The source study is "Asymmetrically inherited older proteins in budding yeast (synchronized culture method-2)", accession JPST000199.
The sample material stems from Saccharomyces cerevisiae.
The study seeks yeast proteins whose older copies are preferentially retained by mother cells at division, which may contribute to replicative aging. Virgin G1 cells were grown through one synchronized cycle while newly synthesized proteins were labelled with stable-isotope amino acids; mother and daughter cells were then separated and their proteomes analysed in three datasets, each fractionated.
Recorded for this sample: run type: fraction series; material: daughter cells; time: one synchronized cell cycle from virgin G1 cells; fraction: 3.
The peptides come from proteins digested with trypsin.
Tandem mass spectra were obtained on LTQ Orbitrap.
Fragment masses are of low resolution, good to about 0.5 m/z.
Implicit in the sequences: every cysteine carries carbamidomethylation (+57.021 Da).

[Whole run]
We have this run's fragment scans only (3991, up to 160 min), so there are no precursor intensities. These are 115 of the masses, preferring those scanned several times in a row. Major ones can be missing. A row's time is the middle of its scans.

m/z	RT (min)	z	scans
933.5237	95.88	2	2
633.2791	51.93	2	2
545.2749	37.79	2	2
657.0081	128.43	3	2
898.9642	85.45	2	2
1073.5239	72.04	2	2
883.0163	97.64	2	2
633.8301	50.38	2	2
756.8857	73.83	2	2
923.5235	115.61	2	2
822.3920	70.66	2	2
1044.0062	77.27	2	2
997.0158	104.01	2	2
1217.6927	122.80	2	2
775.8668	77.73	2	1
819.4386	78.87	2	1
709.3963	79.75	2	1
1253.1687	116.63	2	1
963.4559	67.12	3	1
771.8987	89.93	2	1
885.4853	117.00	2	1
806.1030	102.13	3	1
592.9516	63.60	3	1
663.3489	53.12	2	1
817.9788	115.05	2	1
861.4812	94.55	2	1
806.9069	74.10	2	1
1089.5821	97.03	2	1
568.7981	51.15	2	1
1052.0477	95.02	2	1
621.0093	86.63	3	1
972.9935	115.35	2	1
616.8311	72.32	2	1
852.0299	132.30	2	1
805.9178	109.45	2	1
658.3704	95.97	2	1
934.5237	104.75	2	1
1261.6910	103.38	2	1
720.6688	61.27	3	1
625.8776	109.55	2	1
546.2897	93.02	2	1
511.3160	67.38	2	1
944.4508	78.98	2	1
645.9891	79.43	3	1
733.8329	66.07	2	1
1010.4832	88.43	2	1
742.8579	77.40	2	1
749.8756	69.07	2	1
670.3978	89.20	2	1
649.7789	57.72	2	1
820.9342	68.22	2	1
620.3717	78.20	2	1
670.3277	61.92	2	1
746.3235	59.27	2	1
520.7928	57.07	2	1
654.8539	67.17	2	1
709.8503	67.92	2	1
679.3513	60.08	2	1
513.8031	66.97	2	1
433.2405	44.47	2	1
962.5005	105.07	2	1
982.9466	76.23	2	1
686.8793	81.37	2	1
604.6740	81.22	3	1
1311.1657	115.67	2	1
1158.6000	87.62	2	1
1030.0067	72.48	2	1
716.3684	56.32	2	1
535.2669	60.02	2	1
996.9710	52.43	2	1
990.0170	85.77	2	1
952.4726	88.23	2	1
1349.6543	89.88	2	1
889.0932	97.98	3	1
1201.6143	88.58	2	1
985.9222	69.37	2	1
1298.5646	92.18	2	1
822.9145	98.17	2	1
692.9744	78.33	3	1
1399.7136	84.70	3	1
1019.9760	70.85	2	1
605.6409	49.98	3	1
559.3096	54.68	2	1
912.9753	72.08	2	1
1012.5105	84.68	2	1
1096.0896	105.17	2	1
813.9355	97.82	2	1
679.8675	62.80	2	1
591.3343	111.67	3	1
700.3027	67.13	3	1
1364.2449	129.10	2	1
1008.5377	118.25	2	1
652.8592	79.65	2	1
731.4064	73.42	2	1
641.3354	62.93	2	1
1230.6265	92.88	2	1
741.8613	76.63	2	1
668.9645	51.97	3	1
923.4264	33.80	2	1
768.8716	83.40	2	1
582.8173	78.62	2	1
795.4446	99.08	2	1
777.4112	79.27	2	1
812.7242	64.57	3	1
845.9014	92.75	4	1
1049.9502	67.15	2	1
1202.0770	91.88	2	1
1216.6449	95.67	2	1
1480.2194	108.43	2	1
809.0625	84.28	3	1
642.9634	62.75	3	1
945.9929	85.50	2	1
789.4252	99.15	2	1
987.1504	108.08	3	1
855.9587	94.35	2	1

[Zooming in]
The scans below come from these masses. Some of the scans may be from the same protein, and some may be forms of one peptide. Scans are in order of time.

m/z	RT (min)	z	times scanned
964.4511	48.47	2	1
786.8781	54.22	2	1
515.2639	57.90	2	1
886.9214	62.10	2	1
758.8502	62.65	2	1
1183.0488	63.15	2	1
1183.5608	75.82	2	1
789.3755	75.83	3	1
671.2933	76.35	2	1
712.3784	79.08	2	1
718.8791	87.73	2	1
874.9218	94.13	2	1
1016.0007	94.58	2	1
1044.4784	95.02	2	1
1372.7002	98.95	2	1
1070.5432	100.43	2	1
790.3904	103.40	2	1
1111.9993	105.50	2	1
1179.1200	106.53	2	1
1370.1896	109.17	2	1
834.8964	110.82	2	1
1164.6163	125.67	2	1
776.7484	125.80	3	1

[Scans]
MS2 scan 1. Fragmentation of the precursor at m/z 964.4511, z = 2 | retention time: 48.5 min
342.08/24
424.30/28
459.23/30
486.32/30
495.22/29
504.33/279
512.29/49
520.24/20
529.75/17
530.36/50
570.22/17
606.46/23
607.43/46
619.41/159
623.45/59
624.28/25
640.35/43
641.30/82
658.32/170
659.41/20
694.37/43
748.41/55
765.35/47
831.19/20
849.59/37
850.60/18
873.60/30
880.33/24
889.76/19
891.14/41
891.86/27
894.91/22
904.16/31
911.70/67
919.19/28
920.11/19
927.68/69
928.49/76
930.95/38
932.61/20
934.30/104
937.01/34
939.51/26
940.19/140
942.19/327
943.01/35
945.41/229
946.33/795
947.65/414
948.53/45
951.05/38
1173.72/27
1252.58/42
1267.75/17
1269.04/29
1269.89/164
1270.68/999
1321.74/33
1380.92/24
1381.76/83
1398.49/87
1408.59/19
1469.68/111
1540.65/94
Annotated peaks: 1173.72 y12, 1270.68 y13, 1398.49 y14, 1469.68 y15, 1540.65 y16, 459.23 b5, 530.36 b6, 658.32 b7, 1252.58 y13-H2O, 1381.76 y14-NH3, 512.29 b6-H2O, 640.35 b7-H2O, 641.30 b7-NH3, 659.41 b7 M+1
Candidate: SSNVAAQPSLSDASSGSNDK[+6.0201]
ID confidence: 0.90

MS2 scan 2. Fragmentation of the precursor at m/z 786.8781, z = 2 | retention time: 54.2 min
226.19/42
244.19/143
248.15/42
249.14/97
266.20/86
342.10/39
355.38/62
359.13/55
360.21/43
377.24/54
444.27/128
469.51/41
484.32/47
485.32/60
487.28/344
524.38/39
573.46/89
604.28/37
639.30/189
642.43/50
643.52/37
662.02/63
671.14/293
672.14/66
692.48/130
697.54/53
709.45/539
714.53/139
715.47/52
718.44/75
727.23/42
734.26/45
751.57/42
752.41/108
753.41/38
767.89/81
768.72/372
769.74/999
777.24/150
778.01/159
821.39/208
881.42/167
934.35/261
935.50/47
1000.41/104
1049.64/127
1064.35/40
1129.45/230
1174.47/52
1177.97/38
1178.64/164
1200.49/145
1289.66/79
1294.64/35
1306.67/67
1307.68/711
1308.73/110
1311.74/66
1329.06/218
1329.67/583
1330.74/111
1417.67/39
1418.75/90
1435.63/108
Annotated peaks: 244.19 y2, 1000.41 y9, 573.46 b5, 1129.45 b10, 1329.67 b12, 1311.74 b12-H2O, 444.27 y4 or b4, 778.01 p-H2O(2+)
Candidate: [-17.0265]-QMSNEQPLMSLSPK
ID confidence: 0.90

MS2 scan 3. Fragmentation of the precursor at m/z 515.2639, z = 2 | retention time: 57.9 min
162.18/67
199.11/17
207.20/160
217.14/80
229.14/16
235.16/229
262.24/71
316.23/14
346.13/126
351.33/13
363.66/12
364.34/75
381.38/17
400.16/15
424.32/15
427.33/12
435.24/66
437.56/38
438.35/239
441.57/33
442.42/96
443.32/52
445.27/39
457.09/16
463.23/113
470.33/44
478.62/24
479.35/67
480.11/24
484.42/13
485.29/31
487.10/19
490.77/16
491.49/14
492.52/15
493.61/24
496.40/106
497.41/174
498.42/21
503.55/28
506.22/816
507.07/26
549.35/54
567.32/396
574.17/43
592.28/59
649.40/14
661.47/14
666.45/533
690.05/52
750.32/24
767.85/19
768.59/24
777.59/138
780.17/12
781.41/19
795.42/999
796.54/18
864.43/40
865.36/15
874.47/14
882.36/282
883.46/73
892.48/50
Annotated peaks: 438.35 y4, 567.32 y5, 666.45 y6, 795.42 y7, 882.36 y8, 235.16 b2, 463.23 b4, 592.28 b5, 549.35 y5-H2O, 864.43 y8-H2O, 217.14 b2-H2O, 346.13 b3-H2O, 445.27 b4-H2O, 207.20 a2, 435.24 a4, 506.22 p-H2O(2+), 796.54 y7 M+1, 865.36 y8-H2O M+1, 883.46 y8 M+1
Candidate: FSEVEGLDK[+6.0201]
ID confidence: 0.99

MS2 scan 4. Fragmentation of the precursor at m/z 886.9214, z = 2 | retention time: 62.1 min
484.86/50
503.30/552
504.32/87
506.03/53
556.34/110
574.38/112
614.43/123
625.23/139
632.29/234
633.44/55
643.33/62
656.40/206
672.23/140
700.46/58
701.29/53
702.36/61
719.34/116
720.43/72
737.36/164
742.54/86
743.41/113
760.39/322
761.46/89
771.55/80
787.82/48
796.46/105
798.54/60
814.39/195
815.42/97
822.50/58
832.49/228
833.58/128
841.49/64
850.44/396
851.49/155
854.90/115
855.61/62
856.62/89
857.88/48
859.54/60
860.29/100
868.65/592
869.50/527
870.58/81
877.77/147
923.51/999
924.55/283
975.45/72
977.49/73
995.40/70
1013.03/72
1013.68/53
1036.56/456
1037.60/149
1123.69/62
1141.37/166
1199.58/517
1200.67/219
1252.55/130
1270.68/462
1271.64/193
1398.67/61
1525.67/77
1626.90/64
Annotated peaks: 503.30 y5, 632.29 y6, 760.39 y7, 923.51 y8, 1036.56 y9, 1199.58 y10, 1270.68 y11, 1398.67 y12, 574.38 b6, 737.36 b7, 850.44 b8, 1013.68 b9, 1525.67 b14, 1626.90 b15, 614.43 y6-H2O, 743.41 y7-NH3, 556.34 b6-H2O, 719.34 b7-H2O, 832.49 b8-H2O, 995.40 b9-H2O, 1123.69 b10-H2O, 1252.55 b11-H2O, 822.50 a8, 877.77 p-H2O(2+), 504.32 y5 M+1, 633.44 y6 M+1, 761.46 y7 M+1, 833.58 b8-H2O M+1, 851.49 b8 M+1, 924.55 y8 M+1, 1037.60 y9 M+1, 1200.67 y10 M+1, 1271.64 y11 M+1
Candidate: TSADQAYIYQEPSATK
ID confidence: 0.99

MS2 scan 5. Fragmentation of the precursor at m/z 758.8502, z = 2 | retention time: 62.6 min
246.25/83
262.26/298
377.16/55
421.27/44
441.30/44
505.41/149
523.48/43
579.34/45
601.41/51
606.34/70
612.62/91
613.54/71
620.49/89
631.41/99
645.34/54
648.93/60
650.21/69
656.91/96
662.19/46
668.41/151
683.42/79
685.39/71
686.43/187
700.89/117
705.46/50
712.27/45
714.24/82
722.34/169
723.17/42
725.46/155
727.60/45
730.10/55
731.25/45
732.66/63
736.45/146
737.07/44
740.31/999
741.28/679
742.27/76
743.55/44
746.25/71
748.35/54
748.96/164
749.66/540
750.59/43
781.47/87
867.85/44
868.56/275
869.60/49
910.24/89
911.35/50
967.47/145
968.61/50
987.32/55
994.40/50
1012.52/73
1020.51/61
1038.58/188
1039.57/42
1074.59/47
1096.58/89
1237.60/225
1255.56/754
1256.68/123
Annotated peaks: 262.26 y2, 377.16 y3, 505.41 y4, 620.49 y5, 868.56 y7, 967.47 y8, 1096.58 y9, 606.34 y10(2+), 656.91 y11(2+), 685.39 y12(2+), 421.27 b4, 1012.52 b9, 1255.56 b11, 631.41 b6-H2O, 1237.60 b11-H2O, 749.66 p-H2O(2+), 869.60 y7 M+1, 968.61 y8 M+1, 1256.68 b11 M+1
Candidate: FGTDEVTFDKDSR
ID confidence: 0.99

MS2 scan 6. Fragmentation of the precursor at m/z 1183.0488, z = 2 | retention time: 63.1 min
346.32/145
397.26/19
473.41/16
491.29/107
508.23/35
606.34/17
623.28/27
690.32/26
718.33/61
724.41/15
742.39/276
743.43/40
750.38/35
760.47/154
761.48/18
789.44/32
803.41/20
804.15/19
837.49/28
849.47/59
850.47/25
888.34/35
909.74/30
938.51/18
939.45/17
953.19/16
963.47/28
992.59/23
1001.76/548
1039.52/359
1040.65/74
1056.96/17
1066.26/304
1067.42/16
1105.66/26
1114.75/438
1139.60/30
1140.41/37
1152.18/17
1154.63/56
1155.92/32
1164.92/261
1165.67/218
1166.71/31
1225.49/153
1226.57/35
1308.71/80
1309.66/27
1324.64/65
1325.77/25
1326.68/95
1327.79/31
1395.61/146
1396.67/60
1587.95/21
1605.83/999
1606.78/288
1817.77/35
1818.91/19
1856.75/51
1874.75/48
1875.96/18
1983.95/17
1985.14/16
Annotated peaks: 491.29 y4, 606.34 y5, 750.38 y7, 837.49 y8, 938.51 y9, 1039.52 y10, 1154.63 y11, 1225.49 y12, 1324.64 y13, 1395.61 y14, 1605.83 y16, 1817.77 y18, 909.74 y18(2+), 1001.76 y20(2+), 1066.26 y21(2+), 1114.75 y22(2+), 760.47 b7, 1326.68 b13, 1874.75 b19, 1983.95 y20-H2O, 992.59 y20-H2O(2+), 1105.66 y22-H2O(2+), 742.39 b7-H2O, 1308.71 b13-H2O, 1856.75 b19-H2O, 346.32 b3-H2O or y3-NH3, 743.43 b7-H2O M+1, 761.48 b7 M+1, 1040.65 y10 M+1, 1226.57 y12 M+1, 1325.77 y13 M+1, 1327.79 b13 M+1, 1396.67 y14 M+1, 1606.78 y16 M+1, 1818.91 y18 M+1, 1985.14 y20-H2O M+1
Candidate: HPEPSPDPIAVADTTSGSDQSTR
ID confidence: 0.99

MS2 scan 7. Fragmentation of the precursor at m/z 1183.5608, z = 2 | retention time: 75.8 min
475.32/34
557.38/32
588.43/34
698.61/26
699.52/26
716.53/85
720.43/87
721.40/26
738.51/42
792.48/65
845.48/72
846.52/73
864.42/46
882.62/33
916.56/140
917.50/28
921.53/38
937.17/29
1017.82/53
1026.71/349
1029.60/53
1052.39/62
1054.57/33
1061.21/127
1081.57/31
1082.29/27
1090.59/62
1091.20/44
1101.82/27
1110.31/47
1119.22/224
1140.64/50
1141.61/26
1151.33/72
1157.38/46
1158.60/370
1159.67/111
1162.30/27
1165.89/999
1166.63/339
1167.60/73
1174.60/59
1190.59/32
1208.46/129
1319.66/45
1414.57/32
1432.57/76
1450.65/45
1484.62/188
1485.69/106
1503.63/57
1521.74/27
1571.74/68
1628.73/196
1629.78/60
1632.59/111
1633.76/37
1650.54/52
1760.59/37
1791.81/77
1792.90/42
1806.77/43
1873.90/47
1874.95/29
Annotated peaks: 475.32 y4, 588.43 y5, 716.53 y6, 845.48 y7, 916.56 y8, 1029.60 y9, 1158.60 y10, 1484.62 y13, 1571.74 y14, 1628.73 y15, 1791.81 y16, 1026.71 y18(2+), 1090.59 y19(2+), 1119.22 y20(2+), 1208.46 b11, 1450.65 b13, 1521.74 b14, 1061.21 b19(2+), 1140.64 y10-H2O, 557.38 b5-H2O, 720.43 b6-H2O, 864.42 b8-H2O, 1190.59 b11-H2O, 1319.66 b12-H2O, 1432.57 b13-H2O, 1503.63 b14-H2O, 1632.59 b15-H2O, 1873.90 b17-H2O, 1174.60 p-H2O(2+), 917.50 y8 M+1, 1159.67 y10 M+1, 1485.69 y13 M+1, 1629.78 y15 M+1, 1792.90 y16 M+1
Candidate: EGKPYYGSPNDEIAEQINDVK
ID confidence: 0.99

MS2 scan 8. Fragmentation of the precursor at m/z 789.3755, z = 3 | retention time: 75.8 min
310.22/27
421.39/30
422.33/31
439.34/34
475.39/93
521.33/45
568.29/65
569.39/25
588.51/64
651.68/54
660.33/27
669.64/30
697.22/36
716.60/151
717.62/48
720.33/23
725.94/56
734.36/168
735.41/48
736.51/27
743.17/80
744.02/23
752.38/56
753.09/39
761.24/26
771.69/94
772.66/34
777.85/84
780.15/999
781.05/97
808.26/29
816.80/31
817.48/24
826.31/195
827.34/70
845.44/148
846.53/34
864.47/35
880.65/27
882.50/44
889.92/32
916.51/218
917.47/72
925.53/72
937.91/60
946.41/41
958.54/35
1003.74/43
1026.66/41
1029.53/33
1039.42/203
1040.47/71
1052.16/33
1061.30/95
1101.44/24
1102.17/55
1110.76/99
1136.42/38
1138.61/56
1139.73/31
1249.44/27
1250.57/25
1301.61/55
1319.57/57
The same neutral mass as scan 7, at another charge and at about the same time. Recurring here: that scan's b19(2+), y4, y5, y6, y7, y8, y9 and y18(2+).
Annotated peaks: 475.39 y4, 588.51 y5, 716.60 y6, 845.44 y7, 916.51 y8, 1029.53 y9, 743.17 y13(2+), 1026.66 y18(2+), 882.50 b8, 669.64 b12(2+), 725.94 b13(2+), 826.31 b15(2+), 1003.74 b18(2+), 1061.30 b19(2+), 1110.76 b20(2+), 864.47 b8-H2O, 777.85 y14-H2O(2+) or y14-NH3(2+), 717.62 y6 M+1, 846.53 y7 M+1, 917.47 y8 M+1
Candidate: EGKPYYGSPNDEIAEQINDVK
ID confidence: 0.99

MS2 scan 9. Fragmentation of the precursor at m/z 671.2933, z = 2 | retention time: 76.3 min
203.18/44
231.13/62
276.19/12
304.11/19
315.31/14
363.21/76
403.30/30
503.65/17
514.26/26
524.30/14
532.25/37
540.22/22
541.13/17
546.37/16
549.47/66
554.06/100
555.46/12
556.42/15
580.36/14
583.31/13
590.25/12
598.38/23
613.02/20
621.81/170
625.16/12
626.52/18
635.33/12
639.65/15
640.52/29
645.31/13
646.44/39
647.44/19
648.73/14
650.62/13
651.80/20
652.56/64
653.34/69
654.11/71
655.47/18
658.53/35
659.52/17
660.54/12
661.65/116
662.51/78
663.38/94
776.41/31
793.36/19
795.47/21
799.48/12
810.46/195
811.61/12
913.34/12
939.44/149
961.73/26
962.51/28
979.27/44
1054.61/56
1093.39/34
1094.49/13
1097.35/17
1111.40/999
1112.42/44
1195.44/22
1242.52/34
Annotated peaks: 276.19 y2, 363.21 y3, 549.47 y4, 663.38 y5, 810.46 y6, 939.44 y7, 1054.61 y8, 1111.40 y9, 1242.52 y10, 621.81 y10(2+), 231.13 b2, 403.30 b4, 1195.44 b10, 646.44 y5-NH3, 514.26 b5-H2O, 776.41 b7-NH3, 962.51 b8-NH3, 203.18 a2, 647.44 y5-NH3 M+1, 811.61 y6 M+1, 1112.42 y9 M+1
Candidate: VMGDEFNWSEK
ID confidence: 0.99

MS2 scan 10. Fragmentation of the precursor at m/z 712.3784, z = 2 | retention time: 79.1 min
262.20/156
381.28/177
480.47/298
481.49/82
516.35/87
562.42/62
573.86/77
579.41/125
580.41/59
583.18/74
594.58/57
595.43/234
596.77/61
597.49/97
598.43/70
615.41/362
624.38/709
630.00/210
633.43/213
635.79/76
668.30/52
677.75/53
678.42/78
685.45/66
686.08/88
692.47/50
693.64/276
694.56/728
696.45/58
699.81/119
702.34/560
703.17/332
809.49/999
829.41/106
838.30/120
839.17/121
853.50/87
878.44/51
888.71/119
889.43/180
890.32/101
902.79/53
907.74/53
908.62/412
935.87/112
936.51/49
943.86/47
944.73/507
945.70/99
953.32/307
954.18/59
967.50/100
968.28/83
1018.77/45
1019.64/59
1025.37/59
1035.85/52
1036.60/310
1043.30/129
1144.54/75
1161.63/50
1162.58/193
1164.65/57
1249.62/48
Annotated peaks: 381.28 y3, 480.47 y4, 595.43 y5, 809.49 y7, 908.62 y8, 1036.60 y9, 1164.65 y10, 633.43 y11(2+), 516.35 b5, 615.41 b6, 829.41 b8, 692.47 y6-H2O, 1018.77 y9-H2O, 1019.64 y9-NH3, 573.86 y10-H2O(2+), 624.38 y11-H2O(2+), 696.45 b7-H2O, 481.49 y4 M+1
Candidate: ASTQQVVDDVLSR[+6.0201]
ID confidence: 0.99

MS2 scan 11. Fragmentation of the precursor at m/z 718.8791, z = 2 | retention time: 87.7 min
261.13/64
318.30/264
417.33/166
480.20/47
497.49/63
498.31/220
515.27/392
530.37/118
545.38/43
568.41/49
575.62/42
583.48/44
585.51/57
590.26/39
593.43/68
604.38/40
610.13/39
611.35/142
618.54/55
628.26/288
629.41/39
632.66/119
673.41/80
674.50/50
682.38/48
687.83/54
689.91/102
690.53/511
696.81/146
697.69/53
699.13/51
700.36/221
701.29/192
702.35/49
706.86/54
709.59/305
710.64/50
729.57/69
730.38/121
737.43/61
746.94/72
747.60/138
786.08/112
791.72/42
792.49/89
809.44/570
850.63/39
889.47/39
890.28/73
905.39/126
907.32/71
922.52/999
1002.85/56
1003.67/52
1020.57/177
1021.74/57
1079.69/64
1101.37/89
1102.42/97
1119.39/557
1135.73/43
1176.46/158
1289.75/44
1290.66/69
Annotated peaks: 809.44 y7, 922.52 y8, 1135.73 y10, 568.41 y10(2+), 690.53 y12(2+), 515.27 b5, 628.26 b6, 792.49 y7-NH3, 498.31 b5-NH3, 709.59 p-H2O(2+), 629.41 b6 M+1
Candidate: GDENVILCIVGNK[+6.0201]
ID confidence: 0.99

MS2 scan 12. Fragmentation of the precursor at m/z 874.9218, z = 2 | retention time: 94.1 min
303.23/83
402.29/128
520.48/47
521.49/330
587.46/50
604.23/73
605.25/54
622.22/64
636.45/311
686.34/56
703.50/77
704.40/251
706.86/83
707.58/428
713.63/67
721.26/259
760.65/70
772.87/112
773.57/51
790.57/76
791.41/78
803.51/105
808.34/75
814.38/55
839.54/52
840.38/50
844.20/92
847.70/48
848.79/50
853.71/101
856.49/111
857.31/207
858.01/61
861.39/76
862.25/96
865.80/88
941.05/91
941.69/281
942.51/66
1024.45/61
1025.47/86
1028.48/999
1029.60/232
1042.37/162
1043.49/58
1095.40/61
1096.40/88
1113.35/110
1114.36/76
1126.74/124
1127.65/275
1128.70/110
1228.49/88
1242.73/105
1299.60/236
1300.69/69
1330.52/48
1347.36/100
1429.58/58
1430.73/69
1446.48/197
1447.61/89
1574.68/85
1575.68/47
Annotated peaks: 521.49 y4, 636.45 y5, 707.58 y6, 941.69 y8, 1028.48 y9, 1127.65 y10, 1242.73 y11, 1299.60 y12, 1430.73 y13, 772.87 y14(2+), 622.22 b6, 721.26 b7, 808.34 b8, 1042.37 b10, 1113.35 b11, 1228.49 b12, 706.86 y13-H2O(2+), 604.23 b6-H2O, 703.50 b7-H2O, 704.40 b7-NH3, 791.41 b8-NH3, 861.39 b9-H2O, 862.25 b9-NH3, 1024.45 b10-H2O, 1025.47 b10-NH3, 1095.40 b11-H2O, 1096.40 b11-NH3, 865.80 p-H2O(2+), 942.51 y8 M+1, 1029.60 y9 M+1, 1043.49 b10 M+1, 1114.36 b11 M+1, 1128.70 y10 M+1, 1300.69 y12 M+1
Candidate: GFNMGDVSAYADLVQR[+6.0201]
ID confidence: 0.99

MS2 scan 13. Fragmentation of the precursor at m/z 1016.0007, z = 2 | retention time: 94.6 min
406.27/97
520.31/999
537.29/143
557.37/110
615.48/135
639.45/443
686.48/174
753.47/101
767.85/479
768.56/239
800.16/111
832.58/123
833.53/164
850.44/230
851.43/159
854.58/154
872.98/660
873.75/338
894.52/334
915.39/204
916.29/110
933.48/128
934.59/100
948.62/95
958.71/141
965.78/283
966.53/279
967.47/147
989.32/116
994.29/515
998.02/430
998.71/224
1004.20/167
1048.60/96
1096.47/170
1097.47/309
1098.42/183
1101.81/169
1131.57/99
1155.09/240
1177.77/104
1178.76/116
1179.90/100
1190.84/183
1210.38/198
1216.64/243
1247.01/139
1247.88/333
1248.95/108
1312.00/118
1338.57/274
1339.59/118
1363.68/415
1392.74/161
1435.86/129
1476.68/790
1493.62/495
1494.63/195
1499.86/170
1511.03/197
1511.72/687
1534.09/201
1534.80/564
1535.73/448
Annotated peaks: 639.45 y5, 753.47 y6, 854.58 y7, 1101.81 y9, 1216.64 y10, 1363.68 y11, 1476.68 y12, 894.52 y15(2+), 1392.74 b12, 537.29 b5-H2O
Candidate: ENPTIIFDCSTNLPTFR[+6.0201]
ID confidence: 0.85

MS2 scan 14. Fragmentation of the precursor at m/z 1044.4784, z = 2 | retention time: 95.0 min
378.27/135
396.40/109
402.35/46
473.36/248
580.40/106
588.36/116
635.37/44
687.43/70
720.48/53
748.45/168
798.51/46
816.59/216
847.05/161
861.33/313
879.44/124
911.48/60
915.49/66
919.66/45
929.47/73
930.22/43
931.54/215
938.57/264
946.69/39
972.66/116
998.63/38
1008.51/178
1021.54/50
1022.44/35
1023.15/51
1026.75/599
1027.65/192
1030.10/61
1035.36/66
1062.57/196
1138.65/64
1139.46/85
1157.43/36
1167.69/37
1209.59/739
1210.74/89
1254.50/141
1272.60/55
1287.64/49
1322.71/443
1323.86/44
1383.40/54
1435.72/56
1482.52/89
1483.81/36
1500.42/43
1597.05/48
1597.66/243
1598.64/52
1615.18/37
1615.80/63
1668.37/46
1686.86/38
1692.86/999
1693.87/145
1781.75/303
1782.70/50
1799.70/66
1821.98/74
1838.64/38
Annotated peaks: 402.35 y4, 473.36 y5, 588.36 y6, 687.43 y7, 816.59 y8, 931.54 y9, 1062.57 y10, 1209.59 y11, 1322.71 y12, 1435.72 y13, 1692.86 y15, 847.05 y15(2+), 1821.98 y16, 911.48 y16(2+), 396.40 b3, 879.44 b7, 1026.75 b8, 1272.60 b10, 1615.80 b13, 1686.86 b14, 378.27 b3-H2O, 635.37 b5-H2O, 748.45 b6-H2O, 861.33 b7-H2O, 1008.51 b8-H2O, 1139.46 b9-H2O, 1254.50 b10-H2O, 1597.66 b13-H2O, 998.63 a8, 1027.65 b8 M+1, 1210.74 y11 M+1, 1323.86 y12 M+1, 1598.64 b13-H2O M+1, 1693.87 y15 M+1
Candidate: EHEPCIIFMDEVDAIGGR
ID confidence: 0.99

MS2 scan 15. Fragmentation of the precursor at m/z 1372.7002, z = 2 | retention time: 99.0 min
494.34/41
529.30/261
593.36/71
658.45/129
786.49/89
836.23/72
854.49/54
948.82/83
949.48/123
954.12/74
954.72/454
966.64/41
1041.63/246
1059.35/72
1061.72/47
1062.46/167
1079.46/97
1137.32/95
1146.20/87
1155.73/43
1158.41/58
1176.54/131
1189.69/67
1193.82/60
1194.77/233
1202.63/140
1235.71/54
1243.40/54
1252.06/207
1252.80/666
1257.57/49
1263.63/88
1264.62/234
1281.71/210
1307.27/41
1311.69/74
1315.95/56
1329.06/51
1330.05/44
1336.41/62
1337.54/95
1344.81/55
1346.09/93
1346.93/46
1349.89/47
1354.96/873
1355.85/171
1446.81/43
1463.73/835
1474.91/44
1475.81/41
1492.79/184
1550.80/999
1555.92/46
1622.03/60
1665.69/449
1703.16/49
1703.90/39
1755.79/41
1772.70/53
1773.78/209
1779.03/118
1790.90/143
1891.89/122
Annotated peaks: 529.30 y4, 658.45 y5, 786.49 y6, 954.72 y8, 1041.63 y9, 1155.73 y10, 1252.80 y11, 1463.73 y13, 1550.80 y14, 1665.69 y15, 1779.03 y16, 1891.89 y17, 1146.20 y21(2+), 1202.63 y22(2+), 1252.06 y23(2+), 966.64 b9, 1079.46 b10, 1194.77 b11, 1281.71 b12, 1492.79 b14, 1703.90 b16, 1790.90 b17, 1235.71 y11-NH3, 1446.81 y13-NH3, 1137.32 y21-H2O(2+), 494.34 b5-NH3, 593.36 b6-NH3, 948.82 b9-H2O, 949.48 b9-NH3, 1061.72 b10-H2O, 1062.46 b10-NH3, 1176.54 b11-H2O, 1263.63 b12-H2O, 1264.62 b12-NH3, 1474.91 b14-H2O, 1773.78 b17-NH3
Candidate: QIVLGVQDLLDSPNPNSPAQEPAWR
ID confidence: 0.99

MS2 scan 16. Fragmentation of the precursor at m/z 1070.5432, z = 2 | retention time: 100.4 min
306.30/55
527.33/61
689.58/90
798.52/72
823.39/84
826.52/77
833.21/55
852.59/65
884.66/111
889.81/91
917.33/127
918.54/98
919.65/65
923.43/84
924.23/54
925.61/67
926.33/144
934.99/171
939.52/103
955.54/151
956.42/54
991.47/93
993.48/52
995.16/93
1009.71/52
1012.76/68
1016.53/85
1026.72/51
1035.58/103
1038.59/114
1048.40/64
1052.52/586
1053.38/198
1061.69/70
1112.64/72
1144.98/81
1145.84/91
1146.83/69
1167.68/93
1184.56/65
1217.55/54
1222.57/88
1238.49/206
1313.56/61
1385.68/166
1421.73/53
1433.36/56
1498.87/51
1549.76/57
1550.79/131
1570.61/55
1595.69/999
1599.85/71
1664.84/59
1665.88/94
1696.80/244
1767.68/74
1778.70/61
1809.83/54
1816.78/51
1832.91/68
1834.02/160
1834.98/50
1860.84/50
Annotated peaks: 689.58 y6, 852.59 y7, 923.43 y8, 1038.59 y9, 1167.68 y10, 1238.49 y11, 1385.68 y12, 1498.87 y13, 1595.69 y14, 798.52 y14(2+), 1696.80 y15, 934.99 y17(2+), 991.47 y18(2+), 1217.55 b12, 527.33 b6-H2O, 955.54 b10-H2O, 1860.84 b18-H2O, 884.66 y16(2+) or b9-H2O, 1061.69 p-H2O(2+), 956.42 b10-H2O M+1
Candidate: SAITATPLFAEDAYSNLLDK
ID confidence: 0.99

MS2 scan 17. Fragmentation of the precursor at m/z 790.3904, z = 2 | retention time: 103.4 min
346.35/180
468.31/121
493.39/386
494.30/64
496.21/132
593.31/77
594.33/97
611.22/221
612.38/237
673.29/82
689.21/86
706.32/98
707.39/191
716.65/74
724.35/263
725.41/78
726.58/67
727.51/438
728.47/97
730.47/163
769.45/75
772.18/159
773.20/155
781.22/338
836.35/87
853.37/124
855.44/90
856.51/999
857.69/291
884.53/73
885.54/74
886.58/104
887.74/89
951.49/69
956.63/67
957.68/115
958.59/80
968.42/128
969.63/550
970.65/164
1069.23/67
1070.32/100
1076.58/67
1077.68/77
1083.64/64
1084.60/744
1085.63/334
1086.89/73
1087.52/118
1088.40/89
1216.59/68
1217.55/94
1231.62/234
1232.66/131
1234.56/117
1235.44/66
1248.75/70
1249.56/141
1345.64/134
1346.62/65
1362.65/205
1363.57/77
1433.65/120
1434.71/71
Annotated peaks: 612.38 y5, 727.51 y6, 856.51 y7, 969.63 y8, 1084.60 y9, 1231.62 y10, 1345.64 y11, 673.29 y11(2+), 496.21 b4, 611.22 b5, 724.35 b6, 853.37 b7, 968.42 b8, 594.33 y5-H2O, 593.31 b5-H2O, 706.32 b6-H2O, 707.39 b6-NH3, 836.35 b7-NH3, 468.31 a4, 781.22 p-H2O(2+), 725.41 b6 M+1, 728.47 y6 M+1, 857.69 y7 M+1, 970.65 y8 M+1, 1085.63 y9 M+1, 1232.66 y10 M+1, 1346.62 y11 M+1
Candidate: FSNFDIEDLFQAK[+6.0201]
ID confidence: 0.99

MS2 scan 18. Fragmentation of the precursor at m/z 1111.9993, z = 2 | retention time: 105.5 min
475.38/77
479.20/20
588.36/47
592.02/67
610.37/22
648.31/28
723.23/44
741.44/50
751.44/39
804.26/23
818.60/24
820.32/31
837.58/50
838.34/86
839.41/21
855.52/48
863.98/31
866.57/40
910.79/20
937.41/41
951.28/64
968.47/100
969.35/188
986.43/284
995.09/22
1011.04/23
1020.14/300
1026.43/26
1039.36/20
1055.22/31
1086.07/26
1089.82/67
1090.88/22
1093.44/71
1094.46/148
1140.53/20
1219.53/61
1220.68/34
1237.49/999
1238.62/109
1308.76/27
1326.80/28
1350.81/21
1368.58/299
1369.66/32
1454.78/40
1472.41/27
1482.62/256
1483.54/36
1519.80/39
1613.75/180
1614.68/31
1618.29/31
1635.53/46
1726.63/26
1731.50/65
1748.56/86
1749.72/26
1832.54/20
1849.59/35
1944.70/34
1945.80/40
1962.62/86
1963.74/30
Annotated peaks: 475.38 y4, 588.36 y5, 751.44 y6, 866.57 y7, 1026.43 y8, 1140.53 y9, 1237.49 y10, 1368.58 y11, 1482.62 y12, 1613.75 y13, 1726.63 y14, 863.98 y14(2+), 937.41 y15(2+), 995.09 y16(2+), 741.44 b6, 986.43 b8, 1472.41 b12, 1635.53 b13, 1748.56 b14, 1849.59 b15, 1962.62 b16, 1219.53 y10-H2O, 479.20 b4-H2O, 723.23 b6-H2O, 838.34 b7-NH3, 968.47 b8-H2O, 969.35 b8-NH3, 1944.70 b16-H2O, 839.41 b7-NH3 M+1, 1238.62 y10 M+1, 1369.66 y11 M+1, 1483.54 y12 M+1, 1614.68 y13 M+1, 1749.72 b14 M+1, 1963.74 b16 M+1
Candidate: SFDFLMNMPNCDYLTLNK
ID confidence: 0.99

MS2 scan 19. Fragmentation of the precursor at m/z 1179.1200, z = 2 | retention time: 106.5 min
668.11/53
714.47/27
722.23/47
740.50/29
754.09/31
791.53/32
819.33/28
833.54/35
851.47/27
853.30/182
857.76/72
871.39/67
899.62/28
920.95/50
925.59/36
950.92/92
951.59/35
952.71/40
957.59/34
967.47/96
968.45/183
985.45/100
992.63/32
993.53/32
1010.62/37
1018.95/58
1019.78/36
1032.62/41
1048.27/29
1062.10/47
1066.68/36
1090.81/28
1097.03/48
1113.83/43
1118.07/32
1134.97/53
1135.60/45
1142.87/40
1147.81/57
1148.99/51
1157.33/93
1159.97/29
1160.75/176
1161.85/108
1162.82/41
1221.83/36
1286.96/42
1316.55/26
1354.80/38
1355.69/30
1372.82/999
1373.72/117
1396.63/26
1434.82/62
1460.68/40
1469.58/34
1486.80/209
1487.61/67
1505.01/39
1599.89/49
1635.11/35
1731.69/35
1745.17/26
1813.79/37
Annotated peaks: 1372.82 y13, 1486.80 y14, 1135.60 y21(2+), 871.39 b8, 985.45 b9, 722.23 y7-H2O, 1160.75 y11-H2O, 1354.80 y13-H2O, 967.47 b9-H2O, 968.45 b9-NH3, 853.30 b8-H2O or y8, 1161.85 y11-H2O M+1, 1373.72 y13 M+1, 1487.61 y14 M+1
Candidate: SLNNDDVLNPPLLVLNGFSTSK
ID confidence: 0.90

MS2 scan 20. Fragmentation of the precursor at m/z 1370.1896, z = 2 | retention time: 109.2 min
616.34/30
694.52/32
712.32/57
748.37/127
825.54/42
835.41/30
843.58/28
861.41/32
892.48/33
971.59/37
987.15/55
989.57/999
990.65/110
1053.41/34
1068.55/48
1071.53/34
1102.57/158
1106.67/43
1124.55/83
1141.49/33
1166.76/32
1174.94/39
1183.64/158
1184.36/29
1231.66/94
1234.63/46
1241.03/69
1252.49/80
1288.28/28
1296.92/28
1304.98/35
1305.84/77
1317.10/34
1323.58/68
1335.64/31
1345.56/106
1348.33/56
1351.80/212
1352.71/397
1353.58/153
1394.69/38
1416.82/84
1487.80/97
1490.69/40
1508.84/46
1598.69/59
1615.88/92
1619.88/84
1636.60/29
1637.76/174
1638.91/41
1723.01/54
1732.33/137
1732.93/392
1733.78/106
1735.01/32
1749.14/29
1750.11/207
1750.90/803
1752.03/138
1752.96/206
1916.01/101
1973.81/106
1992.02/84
Annotated peaks: 1124.55 y9, 1323.58 y11, 1416.82 b12, 1487.80 b13, 1615.88 b14, 1106.67 y9-H2O, 1234.63 y10-H2O, 1305.84 y11-H2O, 1598.69 b14-NH3, 1992.02 b17-NH3, 1750.90 a15
Candidate: DLNMDCIIAEIKAQYDDIVTRSR
ID confidence: 0.35

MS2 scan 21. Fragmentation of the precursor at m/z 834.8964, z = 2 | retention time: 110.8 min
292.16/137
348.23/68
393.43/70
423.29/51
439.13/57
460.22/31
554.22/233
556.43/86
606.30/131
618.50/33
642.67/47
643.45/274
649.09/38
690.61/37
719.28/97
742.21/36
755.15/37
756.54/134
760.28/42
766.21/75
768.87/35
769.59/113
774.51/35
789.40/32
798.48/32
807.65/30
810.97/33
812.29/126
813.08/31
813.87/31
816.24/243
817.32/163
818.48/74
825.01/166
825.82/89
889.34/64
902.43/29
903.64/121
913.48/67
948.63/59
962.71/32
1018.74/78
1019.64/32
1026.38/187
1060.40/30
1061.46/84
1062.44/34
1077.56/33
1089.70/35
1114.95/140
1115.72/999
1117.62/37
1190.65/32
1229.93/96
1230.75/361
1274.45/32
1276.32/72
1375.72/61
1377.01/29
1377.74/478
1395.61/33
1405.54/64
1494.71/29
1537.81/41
Annotated peaks: 393.43 y3, 556.43 y4, 643.45 y5, 756.54 y6, 903.64 y7, 1018.74 y8, 1115.72 y9, 1230.75 y10, 1377.74 y11, 1537.81 y12, 769.59 y12(2+), 292.16 b2, 439.13 b3, 554.22 b4, 766.21 b6, 913.48 b7, 1026.38 b8, 1375.72 b11, 1019.64 y8 M+1
Candidate: MCFDPDFISYVLR[+6.0201]
ID confidence: 0.99

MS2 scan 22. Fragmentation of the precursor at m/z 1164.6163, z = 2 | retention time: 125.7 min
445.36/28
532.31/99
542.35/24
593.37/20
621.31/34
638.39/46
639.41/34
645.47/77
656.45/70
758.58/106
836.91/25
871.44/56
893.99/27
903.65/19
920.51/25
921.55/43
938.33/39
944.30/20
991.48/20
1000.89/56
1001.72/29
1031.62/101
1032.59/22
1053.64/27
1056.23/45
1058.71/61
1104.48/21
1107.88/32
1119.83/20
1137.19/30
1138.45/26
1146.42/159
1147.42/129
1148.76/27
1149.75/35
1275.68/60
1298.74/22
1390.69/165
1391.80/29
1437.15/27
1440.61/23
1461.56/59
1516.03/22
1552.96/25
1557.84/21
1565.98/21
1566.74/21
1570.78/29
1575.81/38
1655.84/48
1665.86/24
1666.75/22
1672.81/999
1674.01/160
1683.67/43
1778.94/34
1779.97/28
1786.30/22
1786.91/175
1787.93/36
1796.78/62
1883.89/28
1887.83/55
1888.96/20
Annotated peaks: 445.36 y4, 532.31 y5, 645.47 y6, 758.58 y7, 871.44 y8, 1031.62 y9, 1275.68 y11, 1390.69 y12, 1575.81 y14, 1672.81 y15, 836.91 y15(2+), 1786.91 y16, 893.99 y16(2+), 1887.83 y17, 1058.71 y19(2+), 542.35 b5, 656.45 b6, 938.33 b9, 1053.64 b10, 1570.78 b14, 1683.67 b15, 1796.78 b16, 1883.89 b17, 1557.84 y14-H2O, 920.51 b9-H2O, 921.55 b9-NH3, 1440.61 b13-NH3, 1665.86 b15-H2O, 1778.94 b16-H2O, 1032.59 y9 M+1, 1391.80 y12 M+1, 1674.01 y15 M+1, 1787.93 y16 M+1, 1888.96 y17 M+1
Candidate: IVDLTNPNADIMCILLSNLAK
ID confidence: 0.99

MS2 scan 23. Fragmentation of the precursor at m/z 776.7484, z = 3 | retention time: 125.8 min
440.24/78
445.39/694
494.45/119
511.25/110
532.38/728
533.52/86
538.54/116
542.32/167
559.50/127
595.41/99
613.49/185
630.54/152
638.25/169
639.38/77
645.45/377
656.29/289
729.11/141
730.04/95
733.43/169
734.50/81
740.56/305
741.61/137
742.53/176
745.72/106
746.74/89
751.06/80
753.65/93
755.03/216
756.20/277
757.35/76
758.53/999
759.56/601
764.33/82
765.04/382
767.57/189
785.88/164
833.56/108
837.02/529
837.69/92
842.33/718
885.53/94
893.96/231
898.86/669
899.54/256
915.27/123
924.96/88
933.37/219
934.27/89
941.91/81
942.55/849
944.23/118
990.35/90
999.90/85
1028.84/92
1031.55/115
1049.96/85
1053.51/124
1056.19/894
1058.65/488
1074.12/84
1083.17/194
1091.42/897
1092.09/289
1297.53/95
The same neutral mass as scan 22, in a different charge state and at about the same time. Shared peaks include scan 22's y4, y5, y6, y7, y9, y15(2+), y16(2+) and y19(2+).
Annotated peaks: 445.39 y4, 532.38 y5, 645.45 y6, 758.53 y7, 1031.55 y9, 837.02 y15(2+), 893.96 y16(2+), 1058.65 y19(2+), 542.32 b5, 1053.51 b10, 785.88 b14(2+), 842.33 b15(2+), 898.86 b16(2+), 942.55 b17(2+), 999.90 b18(2+), 1056.19 b19(2+), 1091.42 b20(2+), 740.56 y7-H2O, 833.56 b15-H2O(2+), 533.52 y5 M+1, 741.61 y7-H2O M+1, 759.56 y7 M+1
Candidate: IVDLTNPNADIMCILLSNLAK
ID confidence: 0.99

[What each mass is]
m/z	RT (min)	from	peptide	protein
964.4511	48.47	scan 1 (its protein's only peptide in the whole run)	SSNVAAQPSLSDASSGSNDK[+6.0201]	GPA2 (rests on one peptide)
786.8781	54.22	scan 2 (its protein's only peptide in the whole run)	[-17.0265]-QMSNEQPLMSLSPK	RSF2 (rests on one peptide)
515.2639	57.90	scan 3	FSEVEGLDK[+6.0201]	UBA1
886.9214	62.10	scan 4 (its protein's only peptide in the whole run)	TSADQAYIYQEPSATK	SCT1 (rests on one peptide)
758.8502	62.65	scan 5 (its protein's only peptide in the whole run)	FGTDEVTFDKDSR	RRP17 (rests on one peptide)
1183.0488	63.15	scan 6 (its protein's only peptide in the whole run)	HPEPSPDPIAVADTTSGSDQSTR	CTR1 (rests on one peptide)
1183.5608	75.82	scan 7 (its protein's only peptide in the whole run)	EGKPYYGSPNDEIAEQINDVK	TOP2 (rests on one peptide)
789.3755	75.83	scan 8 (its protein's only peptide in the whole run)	EGKPYYGSPNDEIAEQINDVK	TOP2 (rests on one peptide)
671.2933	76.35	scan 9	VMGDEFNWSEK	GUT2
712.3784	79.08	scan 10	ASTQQVVDDVLSR[+6.0201]	LYS12
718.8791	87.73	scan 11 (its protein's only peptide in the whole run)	GDENVILCIVGNK[+6.0201]	YPT6 (rests on one peptide)
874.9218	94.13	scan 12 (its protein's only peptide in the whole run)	GFNMGDVSAYADLVQR[+6.0201]	TYW1 (rests on one peptide)
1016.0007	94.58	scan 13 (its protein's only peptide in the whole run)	ENPTIIFDCSTNLPTFR[+6.0201]	VPS17 (rests on one peptide)
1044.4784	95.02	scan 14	EHEPCIIFMDEVDAIGGR	RPT4
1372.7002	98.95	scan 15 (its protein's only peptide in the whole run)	QIVLGVQDLLDSPNPNSPAQEPAWR	UBC9 (rests on one peptide)
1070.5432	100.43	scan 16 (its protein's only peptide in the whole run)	SAITATPLFAEDAYSNLLDK	MET18 (rests on one peptide)
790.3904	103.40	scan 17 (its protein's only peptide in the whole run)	FSNFDIEDLFQAK[+6.0201]	PSP2 (rests on one peptide)
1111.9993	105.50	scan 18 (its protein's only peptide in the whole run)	SFDFLMNMPNCDYLTLNK	RPN2 (rests on one peptide)
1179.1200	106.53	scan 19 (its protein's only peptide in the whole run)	SLNNDDVLNPPLLVLNGFSTSK	SSF1 (or a close relative) (rests on one peptide)
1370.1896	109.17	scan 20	DLNMDCIIAEIKAQYDDIVTRSR (only a guess)	-
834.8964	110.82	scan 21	MCFDPDFISYVLR[+6.0201]	UBP3
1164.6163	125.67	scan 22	IVDLTNPNADIMCILLSNLAK	HGH1
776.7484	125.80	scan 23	IVDLTNPNADIMCILLSNLAK	HGH1